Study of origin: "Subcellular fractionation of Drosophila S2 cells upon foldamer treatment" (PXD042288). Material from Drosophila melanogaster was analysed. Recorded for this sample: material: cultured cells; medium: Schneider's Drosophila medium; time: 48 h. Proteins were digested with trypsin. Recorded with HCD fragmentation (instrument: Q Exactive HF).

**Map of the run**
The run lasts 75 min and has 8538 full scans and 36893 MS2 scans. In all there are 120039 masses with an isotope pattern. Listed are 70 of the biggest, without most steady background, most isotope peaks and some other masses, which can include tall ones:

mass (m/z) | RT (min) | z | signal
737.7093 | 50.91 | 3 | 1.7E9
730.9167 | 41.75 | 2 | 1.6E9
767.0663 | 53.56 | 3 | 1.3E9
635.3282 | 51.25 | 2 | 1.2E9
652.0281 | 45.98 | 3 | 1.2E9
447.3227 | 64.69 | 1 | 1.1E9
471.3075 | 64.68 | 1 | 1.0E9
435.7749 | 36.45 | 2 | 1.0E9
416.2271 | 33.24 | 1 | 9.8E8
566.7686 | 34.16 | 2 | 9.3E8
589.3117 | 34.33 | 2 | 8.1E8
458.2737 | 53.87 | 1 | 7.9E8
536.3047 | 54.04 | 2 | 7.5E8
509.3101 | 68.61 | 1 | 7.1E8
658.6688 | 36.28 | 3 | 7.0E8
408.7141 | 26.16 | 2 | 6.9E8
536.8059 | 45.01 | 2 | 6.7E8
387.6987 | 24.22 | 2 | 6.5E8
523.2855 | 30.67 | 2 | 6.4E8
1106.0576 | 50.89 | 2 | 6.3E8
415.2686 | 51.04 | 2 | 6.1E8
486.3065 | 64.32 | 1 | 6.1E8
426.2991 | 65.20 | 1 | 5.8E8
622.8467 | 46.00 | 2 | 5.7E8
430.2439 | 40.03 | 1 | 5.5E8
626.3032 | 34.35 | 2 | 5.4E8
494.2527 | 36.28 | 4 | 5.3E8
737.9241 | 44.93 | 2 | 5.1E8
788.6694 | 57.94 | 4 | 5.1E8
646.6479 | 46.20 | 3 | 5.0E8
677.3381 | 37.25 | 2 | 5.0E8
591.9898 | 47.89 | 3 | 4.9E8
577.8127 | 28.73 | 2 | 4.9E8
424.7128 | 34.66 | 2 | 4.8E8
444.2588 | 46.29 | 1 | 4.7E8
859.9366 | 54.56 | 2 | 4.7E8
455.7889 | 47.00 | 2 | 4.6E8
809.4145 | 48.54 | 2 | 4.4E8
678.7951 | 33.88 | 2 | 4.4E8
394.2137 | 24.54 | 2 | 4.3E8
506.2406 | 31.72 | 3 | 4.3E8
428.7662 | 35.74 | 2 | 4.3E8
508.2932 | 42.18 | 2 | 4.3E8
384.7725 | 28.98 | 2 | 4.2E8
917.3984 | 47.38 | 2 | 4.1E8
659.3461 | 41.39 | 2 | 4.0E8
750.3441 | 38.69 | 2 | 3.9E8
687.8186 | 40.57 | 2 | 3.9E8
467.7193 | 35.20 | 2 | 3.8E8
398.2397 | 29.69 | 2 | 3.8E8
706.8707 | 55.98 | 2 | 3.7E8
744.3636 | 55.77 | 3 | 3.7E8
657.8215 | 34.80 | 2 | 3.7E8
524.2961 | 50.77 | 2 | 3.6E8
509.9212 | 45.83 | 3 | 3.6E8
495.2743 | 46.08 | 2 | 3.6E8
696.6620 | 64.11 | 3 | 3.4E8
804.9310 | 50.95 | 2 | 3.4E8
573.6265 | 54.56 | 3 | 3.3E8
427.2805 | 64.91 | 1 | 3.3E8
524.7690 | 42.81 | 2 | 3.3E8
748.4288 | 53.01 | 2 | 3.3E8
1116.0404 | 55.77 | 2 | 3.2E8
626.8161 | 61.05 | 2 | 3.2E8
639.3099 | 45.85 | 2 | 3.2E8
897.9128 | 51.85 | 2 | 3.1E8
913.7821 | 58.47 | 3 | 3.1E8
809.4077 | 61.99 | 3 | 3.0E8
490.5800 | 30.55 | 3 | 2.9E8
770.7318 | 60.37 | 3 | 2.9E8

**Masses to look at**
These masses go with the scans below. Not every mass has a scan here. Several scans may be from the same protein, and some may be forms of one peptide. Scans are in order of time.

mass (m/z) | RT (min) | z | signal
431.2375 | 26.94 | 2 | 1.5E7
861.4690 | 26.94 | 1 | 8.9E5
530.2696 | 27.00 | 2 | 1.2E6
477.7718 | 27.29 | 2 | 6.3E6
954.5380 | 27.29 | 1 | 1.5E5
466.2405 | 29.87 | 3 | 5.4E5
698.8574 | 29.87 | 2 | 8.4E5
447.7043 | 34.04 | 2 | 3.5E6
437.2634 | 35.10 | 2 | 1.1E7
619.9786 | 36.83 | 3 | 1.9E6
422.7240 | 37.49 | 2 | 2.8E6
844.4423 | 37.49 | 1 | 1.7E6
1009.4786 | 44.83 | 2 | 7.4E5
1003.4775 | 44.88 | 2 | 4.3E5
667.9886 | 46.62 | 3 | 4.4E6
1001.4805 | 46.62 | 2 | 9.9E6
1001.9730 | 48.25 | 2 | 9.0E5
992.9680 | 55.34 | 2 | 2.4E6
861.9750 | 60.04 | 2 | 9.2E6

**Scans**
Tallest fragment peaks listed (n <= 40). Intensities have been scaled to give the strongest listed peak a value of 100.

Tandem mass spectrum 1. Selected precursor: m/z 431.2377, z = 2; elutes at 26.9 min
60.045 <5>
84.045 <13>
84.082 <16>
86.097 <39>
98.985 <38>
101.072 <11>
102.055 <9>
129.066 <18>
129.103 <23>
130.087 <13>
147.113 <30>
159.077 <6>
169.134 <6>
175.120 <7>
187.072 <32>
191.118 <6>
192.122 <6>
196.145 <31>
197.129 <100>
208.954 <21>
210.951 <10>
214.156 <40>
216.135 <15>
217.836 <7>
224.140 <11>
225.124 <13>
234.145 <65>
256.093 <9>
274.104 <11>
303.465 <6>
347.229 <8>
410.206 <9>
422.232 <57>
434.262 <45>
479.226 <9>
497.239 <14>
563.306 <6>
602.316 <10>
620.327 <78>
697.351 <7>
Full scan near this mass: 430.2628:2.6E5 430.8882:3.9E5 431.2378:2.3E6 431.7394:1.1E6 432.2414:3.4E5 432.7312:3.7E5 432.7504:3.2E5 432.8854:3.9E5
Putative peptide: QIGESISK
Certainty: 99%
Source protein: Clathrin light chain (Clc, Q9VWA1)
Ion assignments:
y1 147.113
y2 234.145
y3 347.229
y4 434.262
y5 563.306
y6 620.327
y1-H2O 129.103
y1-NH3 130.087
y2-H2O 216.135
y6-H2O 602.316
b2-H2O 224.140
b2-NH3 225.124
b4-H2O 410.206
b5-H2O 497.239
b7-H2O 697.351
a1 101.072
a2 214.156
precursor-H2O^2 422.232
GE-CO internal 159.077
GE internal 187.072
GES-H2O internal 256.093
GES internal 274.104
imm. S 60.045
imm. E-H2O 84.045
imm. K-NH3 84.082
imm. L/I 86.097
imm. E 102.055

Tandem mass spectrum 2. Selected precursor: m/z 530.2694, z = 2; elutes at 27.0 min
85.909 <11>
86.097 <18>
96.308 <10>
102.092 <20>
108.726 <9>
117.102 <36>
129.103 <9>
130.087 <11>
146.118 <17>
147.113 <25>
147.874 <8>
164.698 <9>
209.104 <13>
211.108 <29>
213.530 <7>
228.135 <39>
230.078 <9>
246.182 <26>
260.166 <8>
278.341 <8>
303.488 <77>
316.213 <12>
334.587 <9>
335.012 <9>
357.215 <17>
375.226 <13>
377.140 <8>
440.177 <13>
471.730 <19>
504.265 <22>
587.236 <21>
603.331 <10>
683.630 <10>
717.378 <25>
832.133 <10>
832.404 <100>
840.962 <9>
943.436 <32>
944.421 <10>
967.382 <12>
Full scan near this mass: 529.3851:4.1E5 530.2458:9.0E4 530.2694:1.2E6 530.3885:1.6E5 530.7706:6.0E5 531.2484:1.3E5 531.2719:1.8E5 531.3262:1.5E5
Putative peptide: VQDNVEEVK
Certainty: 99%
Source protein: Syntaxin-1A (Syx1A, Q24547)
Ion assignments:
y1 147.113
y2 246.182
y3 375.226
y4 504.265
y5 603.331
y6 717.378
y7 832.404
b2 228.135
y1-H2O 129.103
y1-NH3 130.087
y3-H2O 357.215
y8-NH3 943.436
y8-H2O^2 471.730
b2-NH3 211.108
b4-NH3 440.177
DN internal 230.078

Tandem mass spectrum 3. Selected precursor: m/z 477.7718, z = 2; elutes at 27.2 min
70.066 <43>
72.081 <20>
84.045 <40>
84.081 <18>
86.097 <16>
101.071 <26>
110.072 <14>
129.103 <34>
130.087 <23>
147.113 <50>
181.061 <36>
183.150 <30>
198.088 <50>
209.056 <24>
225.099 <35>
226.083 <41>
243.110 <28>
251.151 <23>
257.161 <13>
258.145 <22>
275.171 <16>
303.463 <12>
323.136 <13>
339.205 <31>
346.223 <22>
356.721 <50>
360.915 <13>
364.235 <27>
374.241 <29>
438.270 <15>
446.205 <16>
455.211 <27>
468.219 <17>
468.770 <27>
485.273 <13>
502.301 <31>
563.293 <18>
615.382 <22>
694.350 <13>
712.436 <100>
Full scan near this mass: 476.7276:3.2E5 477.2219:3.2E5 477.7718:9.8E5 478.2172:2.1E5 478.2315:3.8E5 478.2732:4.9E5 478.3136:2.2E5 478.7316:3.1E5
Putative peptide: QNPIQVQK
Certainty: 99%
Source protein: Clathrin light chain (Clc, Q9VWA1)
Ion assignments:
y1 147.113
y2 275.171
y3 374.241
y4 502.301
y5 615.382
y6 712.436
y6^2 356.721
b2 243.110
y1-H2O 129.103
y1-NH3 130.087
y2-H2O 257.161
y2-NH3 258.145
y4-NH3 485.273
b2-H2O 225.099
b2-NH3 226.083
b3-NH3 323.136
b5-H2O 563.293
a1 101.071
precursor-H2O^2 468.770
PIQ internal 339.205
PIQV internal 438.270
imm. P 70.066
imm. V 72.081
imm. Q-NH3 84.045
imm. K-NH3 84.081
imm. L/I 86.097

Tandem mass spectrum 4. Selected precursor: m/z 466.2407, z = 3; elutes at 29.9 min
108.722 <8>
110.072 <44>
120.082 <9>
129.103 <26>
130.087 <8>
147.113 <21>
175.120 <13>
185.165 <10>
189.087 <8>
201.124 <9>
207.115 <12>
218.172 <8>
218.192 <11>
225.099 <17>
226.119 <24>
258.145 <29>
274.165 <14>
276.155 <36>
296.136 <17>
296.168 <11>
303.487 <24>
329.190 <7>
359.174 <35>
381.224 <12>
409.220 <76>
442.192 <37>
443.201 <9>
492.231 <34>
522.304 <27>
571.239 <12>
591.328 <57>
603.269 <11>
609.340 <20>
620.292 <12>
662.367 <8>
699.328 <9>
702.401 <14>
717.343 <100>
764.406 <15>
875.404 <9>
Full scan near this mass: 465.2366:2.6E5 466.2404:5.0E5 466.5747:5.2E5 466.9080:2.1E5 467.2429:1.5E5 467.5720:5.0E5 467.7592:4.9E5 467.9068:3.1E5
Putative peptide: HSAILSAPQTDEK
Certainty: 99%
Source protein: Syntaxin-1A (Syx1A, Q24547)
Ion assignments:
y1 147.113
y2 276.155
y4 492.231
y5 620.292
y6 717.343
y6^2 359.174
y8 875.404
b2 225.099
b3 296.136
b4 409.220
b5 522.304
b6 609.340
y1-H2O 129.103
y1-NH3 130.087
y2-H2O 258.145
y5-NH3 603.269
y6-H2O 699.328
b6-H2O 591.328
b6-H2O^2 296.168
b7-H2O 662.367
a4 381.224
LS internal 201.124
PQ internal 226.119
PQTD internal 442.192
PQTDE internal 571.239
imm. H 110.072

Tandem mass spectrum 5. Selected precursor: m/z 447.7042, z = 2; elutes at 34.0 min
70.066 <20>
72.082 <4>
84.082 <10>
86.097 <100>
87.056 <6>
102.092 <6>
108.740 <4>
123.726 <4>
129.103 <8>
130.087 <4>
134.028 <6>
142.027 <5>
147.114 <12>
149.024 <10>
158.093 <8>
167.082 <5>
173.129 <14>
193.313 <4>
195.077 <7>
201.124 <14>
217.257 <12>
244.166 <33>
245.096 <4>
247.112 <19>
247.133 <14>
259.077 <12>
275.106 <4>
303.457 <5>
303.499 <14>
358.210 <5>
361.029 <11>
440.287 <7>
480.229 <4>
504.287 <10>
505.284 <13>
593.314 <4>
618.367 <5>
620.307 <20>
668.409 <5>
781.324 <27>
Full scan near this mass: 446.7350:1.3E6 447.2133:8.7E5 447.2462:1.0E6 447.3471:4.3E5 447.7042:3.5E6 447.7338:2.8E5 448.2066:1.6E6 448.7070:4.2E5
Putative peptide: LC[+58.0055]DFNPK
Certainty: 90%
Source protein: Clathrin light chain (Clc, Q9VWA1)
Ion assignments:
y1 147.114
y2 244.166
y3 358.210
y4 505.284
y5 620.307
y6 781.324
b2 275.106
y1-H2O 129.103
y1-NH3 130.087
a2 247.112
imm. P 70.066
imm. K-NH3 84.082
imm. L/I 86.097
imm. N 87.056

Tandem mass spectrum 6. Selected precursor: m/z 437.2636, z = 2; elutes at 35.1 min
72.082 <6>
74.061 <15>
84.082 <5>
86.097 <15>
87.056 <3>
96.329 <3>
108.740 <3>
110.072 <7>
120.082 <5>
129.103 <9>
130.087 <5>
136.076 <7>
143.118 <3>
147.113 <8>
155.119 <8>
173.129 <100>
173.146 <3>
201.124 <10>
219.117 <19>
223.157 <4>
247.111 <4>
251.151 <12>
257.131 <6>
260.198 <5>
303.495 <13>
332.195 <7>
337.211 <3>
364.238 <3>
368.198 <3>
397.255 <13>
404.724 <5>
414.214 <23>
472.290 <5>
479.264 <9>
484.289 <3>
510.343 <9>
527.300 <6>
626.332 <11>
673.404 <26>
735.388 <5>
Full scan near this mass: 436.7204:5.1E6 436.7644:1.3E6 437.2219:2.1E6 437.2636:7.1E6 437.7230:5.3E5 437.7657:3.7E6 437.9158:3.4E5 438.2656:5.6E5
Putative peptide: SIYLHLK
Certainty: 99%
Source protein: Clathrin light chain (Clc, Q9VWA1)
Ion assignments:
y1 147.113
y2 260.198
y3 397.255
y4 510.343
y5 673.404
b2 201.124
y1-H2O 129.103
y1-NH3 130.087
a2 173.129
LH-CO internal 223.157
LH internal 251.151
LHL internal 364.238
YLH internal 414.214
IYLH internal 527.300
imm. K-NH3 84.082
imm. L/I 86.097
imm. H 110.072
imm. Y 136.076

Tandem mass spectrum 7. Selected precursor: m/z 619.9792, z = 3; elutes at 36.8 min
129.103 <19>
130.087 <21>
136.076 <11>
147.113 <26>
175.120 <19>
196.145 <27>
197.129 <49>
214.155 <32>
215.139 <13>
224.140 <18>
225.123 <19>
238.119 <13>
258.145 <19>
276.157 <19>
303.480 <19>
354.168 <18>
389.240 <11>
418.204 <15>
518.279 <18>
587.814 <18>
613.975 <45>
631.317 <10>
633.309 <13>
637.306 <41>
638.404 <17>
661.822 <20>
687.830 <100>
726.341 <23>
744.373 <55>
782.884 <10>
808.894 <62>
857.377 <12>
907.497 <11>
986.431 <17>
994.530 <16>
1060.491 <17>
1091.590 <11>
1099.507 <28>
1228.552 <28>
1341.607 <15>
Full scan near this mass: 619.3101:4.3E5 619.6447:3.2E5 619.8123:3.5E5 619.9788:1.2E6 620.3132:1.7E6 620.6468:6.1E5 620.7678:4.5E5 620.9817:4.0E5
Putative peptide: QLEITGRPTNDDELEK
Certainty: 99%
Source protein: Syntaxin-1A (Syx1A, Q24547)
Ion assignments:
y1 147.113
y2 276.157
y3 389.240
y4 518.279
y5 633.309
y9 1060.491
y11^2 637.306
y12^2 687.830
y13^2 744.373
y14^2 808.894
y1-H2O 129.103
y1-NH3 130.087
y2-H2O 258.145
b2-H2O 224.140
b2-NH3 225.123
b3-NH3 354.168
b12-H2O^2 661.822
b13-H2O^2 726.341
b14-H2O^2 782.884
a2 214.155
precursor-H2O^3 613.975
IT-H2O internal 197.129
IT internal 215.139

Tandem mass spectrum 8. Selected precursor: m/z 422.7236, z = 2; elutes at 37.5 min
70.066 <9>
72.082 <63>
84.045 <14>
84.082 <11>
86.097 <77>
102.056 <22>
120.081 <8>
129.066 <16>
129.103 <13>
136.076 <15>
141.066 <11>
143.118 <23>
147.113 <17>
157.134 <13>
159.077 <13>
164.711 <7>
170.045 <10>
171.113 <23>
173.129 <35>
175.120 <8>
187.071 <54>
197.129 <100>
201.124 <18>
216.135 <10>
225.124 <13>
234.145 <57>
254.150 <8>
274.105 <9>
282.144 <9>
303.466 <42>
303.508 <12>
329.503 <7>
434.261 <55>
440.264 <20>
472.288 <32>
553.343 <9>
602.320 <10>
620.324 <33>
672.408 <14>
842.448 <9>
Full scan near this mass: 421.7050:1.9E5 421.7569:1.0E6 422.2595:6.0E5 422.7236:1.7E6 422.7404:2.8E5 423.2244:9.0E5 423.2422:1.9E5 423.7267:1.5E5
Relative to scan 1, this peptide measures about 17.03 Da lighter. The peaks in common include scan 1's y1, y2, y4 and y6.
Putative peptide: (-17.03)-QIGESISK
Certainty: 99%
Source protein: Clathrin light chain (Clc, Q9VWA1)
Ion assignments:
y1 147.113
y2 234.145
y4 434.261
y6 620.324
b2 225.124
b3 282.144
y1-H2O 129.103
y2-H2O 216.135
y6-H2O 602.320
a1 84.045
a2 197.129
a3 254.150
IG-CO internal 143.118
GE-CO internal 159.077
IG internal 171.113
SI-CO internal 173.129
GE internal 187.071
SI internal 201.124
GES internal 274.105
imm. K-NH3 84.082
imm. L/I 86.097
imm. E 102.056

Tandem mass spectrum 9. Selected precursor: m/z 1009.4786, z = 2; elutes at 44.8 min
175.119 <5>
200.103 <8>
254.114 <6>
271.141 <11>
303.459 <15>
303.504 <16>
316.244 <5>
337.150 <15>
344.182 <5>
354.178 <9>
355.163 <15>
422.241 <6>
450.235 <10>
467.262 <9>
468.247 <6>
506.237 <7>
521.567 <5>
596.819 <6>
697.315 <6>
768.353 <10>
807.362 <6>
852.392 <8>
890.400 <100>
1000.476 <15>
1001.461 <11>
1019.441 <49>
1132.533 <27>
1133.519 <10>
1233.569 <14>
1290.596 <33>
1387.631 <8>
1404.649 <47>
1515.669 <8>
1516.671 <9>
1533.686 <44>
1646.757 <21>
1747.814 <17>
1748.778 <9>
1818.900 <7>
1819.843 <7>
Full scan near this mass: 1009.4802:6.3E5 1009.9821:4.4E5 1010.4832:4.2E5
Putative peptide: QAATLENGTIEPGTEW(+15.99)ER
Certainty: 70%
Also possible: another sequence or form (confidence 30%)
Source protein: Clathrin light chain (Clc, Q9VWA1), if the peptide is right
Ion assignments:
y1 175.119
y3 506.237
y7 890.400
y8 1019.441
y9 1132.533
y10 1233.569
y11 1290.596
y12 1404.649
y13 1533.686
y14 1646.757
y15 1747.814
b2 200.103
b3 271.141
y12-NH3 1387.631
y13-H2O 1515.669
y13-NH3 1516.671
b3-NH3 254.114
b4-H2O 354.178
b4-NH3 355.163
b5-H2O 467.262
b5-NH3 468.247
b8-NH3 768.353
precursor-H2O^2 1000.476
TLE internal 344.182

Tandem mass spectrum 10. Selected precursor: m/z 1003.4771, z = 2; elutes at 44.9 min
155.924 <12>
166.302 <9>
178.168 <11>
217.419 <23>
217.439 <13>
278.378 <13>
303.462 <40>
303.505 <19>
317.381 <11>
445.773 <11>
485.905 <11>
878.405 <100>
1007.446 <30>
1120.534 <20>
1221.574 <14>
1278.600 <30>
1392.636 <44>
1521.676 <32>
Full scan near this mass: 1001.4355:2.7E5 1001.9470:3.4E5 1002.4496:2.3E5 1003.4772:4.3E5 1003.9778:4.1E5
Putative peptide: QAATLENGTIEPGTEW(+3.99)ER
Certainty: 35%
Also possible: another sequence or form (confidence 65%)
Source protein: Clathrin light chain (Clc, Q9VWA1), if the peptide is right
Ion assignments:
y7 878.405
y8 1007.446
y9 1120.534
y10 1221.574
y11 1278.600
y12 1392.636
y13 1521.676

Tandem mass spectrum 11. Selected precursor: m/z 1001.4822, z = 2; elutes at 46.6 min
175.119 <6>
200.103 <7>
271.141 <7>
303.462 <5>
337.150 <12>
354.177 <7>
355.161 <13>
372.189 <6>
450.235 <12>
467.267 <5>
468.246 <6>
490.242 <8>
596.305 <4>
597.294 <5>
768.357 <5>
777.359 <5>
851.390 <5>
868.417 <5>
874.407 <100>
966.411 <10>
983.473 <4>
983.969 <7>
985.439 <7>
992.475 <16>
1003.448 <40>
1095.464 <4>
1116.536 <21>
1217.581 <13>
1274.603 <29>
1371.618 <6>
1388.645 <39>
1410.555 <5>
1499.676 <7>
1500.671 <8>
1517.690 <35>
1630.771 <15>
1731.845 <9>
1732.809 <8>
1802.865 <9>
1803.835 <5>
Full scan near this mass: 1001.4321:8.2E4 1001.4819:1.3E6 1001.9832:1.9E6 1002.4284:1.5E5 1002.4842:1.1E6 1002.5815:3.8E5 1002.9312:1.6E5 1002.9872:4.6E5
Putative peptide: QAATLENGTIEPGTEWER
Certainty: 99%
Source protein: Clathrin light chain (Clc, Q9VWA1)
Ion assignments:
y1 175.119
y3 490.242
y6 777.359
y7 874.407
y8 1003.448
y9 1116.536
y10 1217.581
y11 1274.603
y12 1388.645
y13 1517.690
y14 1630.771
y16 1802.865
b2 200.103
b3 271.141
b4 372.189
y8-H2O 985.439
y12-NH3 1371.618
y13-H2O 1499.676
y13-NH3 1500.671
b4-H2O 354.177
b4-NH3 355.161
b5-H2O 467.267
b5-NH3 468.246
b6-H2O 596.305
b6-NH3 597.294
b8-NH3 768.357
b9-H2O 868.417
precursor-H2O^2 992.475

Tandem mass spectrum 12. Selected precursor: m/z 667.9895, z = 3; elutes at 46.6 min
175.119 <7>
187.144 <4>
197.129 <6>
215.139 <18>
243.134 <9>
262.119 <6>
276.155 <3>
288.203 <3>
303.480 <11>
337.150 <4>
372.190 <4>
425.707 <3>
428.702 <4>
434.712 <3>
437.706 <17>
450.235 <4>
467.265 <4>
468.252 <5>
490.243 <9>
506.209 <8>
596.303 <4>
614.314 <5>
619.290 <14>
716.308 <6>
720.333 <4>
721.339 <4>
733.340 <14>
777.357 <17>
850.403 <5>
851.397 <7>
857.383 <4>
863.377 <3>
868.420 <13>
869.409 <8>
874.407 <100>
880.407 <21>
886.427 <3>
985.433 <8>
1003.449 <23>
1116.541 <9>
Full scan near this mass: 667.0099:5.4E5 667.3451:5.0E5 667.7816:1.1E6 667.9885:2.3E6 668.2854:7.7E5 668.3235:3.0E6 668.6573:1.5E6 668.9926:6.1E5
The same neutral mass as scan 11, in a different charge state and at about the same time. Recurring here: that scan's b4, y1, y3, y6, y7, y8 and y9.
Putative peptide: QAATLENGTIEPGTEWER
Certainty: 99%
Source protein: Clathrin light chain (Clc, Q9VWA1)
Ion assignments:
y1 175.119
y3 490.243
y4 619.290
y5 720.333
y6 777.357
y7 874.407
y7^2 437.706
y8 1003.449
y9 1116.541
b4 372.190
b6 614.314
b9 886.427
y7-NH3 857.383
y7-H2O^2 428.702
y8-H2O 985.433
b5-H2O 467.265
b5-NH3 468.252
b6-H2O 596.303
b9-H2O 868.420
b9-NH3 869.409
TL-CO internal 187.144
TL-H2O internal 197.129
TL internal 215.139
LE internal 243.134

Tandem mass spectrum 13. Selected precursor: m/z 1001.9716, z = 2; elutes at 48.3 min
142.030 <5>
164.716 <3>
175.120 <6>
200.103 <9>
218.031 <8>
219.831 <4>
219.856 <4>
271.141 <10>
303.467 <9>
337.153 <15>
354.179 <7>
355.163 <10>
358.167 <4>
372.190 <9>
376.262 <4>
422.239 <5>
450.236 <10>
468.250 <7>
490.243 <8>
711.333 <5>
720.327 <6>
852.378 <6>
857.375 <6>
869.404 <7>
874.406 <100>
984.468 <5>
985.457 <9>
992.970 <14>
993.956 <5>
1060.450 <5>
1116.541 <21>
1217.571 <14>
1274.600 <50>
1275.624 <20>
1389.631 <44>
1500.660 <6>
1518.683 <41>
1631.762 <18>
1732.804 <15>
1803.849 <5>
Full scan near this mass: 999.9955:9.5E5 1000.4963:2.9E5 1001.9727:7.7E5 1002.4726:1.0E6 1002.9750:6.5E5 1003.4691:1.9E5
Relative to scan 11, this peptide measures about 0.98 Da heavier. Shared peaks include that scan's b3, b4, y1, y3, y7, y9, y10 and y11. Shifted by that mass: scan 11's y12 to 1389.631, y13 to 1518.683, y14 to 1631.762, y16 to 1803.849.
Putative peptide: QAATLEN(+0.98)GTIEPGTEWER
Certainty: 99%
Source protein: Clathrin light chain (Clc, Q9VWA1)
Ion assignments:
y1 175.120
y3 490.243
y5 720.327
y7 874.406
y9 1116.541
y10 1217.571
y11 1274.600
y12 1389.631
y13 1518.683
y14 1631.762
y15 1732.804
y16 1803.849
b2 200.103
b3 271.141
b4 372.190
y7-NH3 857.375
y13-H2O 1500.660
b4-H2O 354.179
b4-NH3 355.163
b5-NH3 468.250
b7-H2O 711.333
b9-H2O 869.404
precursor-H2O^2 992.970

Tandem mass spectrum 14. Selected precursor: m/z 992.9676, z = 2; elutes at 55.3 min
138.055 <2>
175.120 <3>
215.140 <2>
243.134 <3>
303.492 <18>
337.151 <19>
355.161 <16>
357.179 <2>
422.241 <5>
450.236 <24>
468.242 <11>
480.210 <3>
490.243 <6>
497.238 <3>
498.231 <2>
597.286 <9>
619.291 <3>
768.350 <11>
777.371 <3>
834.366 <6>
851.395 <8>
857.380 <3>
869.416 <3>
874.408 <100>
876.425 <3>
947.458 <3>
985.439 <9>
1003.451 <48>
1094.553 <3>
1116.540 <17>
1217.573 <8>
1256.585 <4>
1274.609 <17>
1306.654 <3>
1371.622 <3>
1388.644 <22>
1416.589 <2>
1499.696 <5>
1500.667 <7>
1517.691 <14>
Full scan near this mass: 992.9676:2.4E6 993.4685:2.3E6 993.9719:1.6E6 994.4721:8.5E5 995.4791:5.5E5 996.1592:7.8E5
Compared with scan 12, this peptide measures about 17.03 Da lighter. The peaks in common include that scan's y1, y3, y4, y7, y8 and y9. Moved by the same mass: scan 12's b4 to 355.161, b6 to 597.286, b9 to 869.416.
Putative peptide: (-17.03)-QAATLENGTIEPGTEWER
Certainty: 99%
Source protein: Clathrin light chain (Clc, Q9VWA1)
Ion assignments:
y1 175.120
y3 490.243
y4 619.291
y7 874.408
y8 1003.451
y9 1116.540
y10 1217.573
y11 1274.609
y12 1388.644
y13 1517.691
b4 355.161
b5 468.242
b6 597.286
b8 768.350
b9 869.416
y7-NH3 857.380
y8-H2O 985.439
y11-H2O 1256.585
y12-NH3 1371.622
y13-H2O 1499.696
y13-NH3 1500.667
b4-H2O 337.151
b5-H2O 450.236
b9-H2O 851.395
TL internal 215.140
LE internal 243.134
LEN internal 357.179

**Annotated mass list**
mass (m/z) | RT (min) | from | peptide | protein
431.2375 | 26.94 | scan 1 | QIGESISK | Clc
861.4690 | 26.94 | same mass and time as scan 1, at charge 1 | QIGESISK | Clc
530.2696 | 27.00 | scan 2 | VQDNVEEVK | Syx1A
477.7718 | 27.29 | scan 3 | QNPIQVQK | Clc
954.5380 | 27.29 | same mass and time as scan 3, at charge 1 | QNPIQVQK | Clc
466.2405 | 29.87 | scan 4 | HSAILSAPQTDEK | Syx1A
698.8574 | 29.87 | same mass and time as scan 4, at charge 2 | HSAILSAPQTDEK | Syx1A
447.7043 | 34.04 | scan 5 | LC[+58.0055]DFNPK | Clc
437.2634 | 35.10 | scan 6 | SIYLHLK | Clc
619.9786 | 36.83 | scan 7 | QLEITGRPTNDDELEK | Syx1A
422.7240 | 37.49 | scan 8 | (-17.03)-QIGESISK | Clc
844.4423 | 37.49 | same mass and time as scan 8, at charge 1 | (-17.03)-QIGESISK | Clc
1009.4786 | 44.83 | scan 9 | QAATLENGTIEPGTEW(+15.99)ER (uncertain) | Clc, if the peptide is right
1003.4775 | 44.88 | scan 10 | QAATLENGTIEPGTEW(+3.99)ER (only a guess) | Clc, if the peptide is right
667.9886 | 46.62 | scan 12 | QAATLENGTIEPGTEWER | Clc
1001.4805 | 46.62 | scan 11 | QAATLENGTIEPGTEWER | Clc
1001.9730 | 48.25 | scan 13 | QAATLEN(+0.98)GTIEPGTEWER | Clc
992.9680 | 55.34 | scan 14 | (-17.03)-QAATLENGTIEPGTEWER | Clc
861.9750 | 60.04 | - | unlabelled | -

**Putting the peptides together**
- Scans 1, 3, 5, 6, 8, 11, 12, 13 and 14: 5 peptides of Clathrin light chain (Clc, Q9VWA1). These scans cover residues 145-152, 163-180, 184-190 and 203-217 of its 219 residues. Scans 9 and 10 may belong here too.
- Scans 2, 4 and 7: 3 peptides of Syntaxin-1A (Syx1A, Q24547). These scans cover residues 50-58, 61-73 and 155-170 of its 291 residues.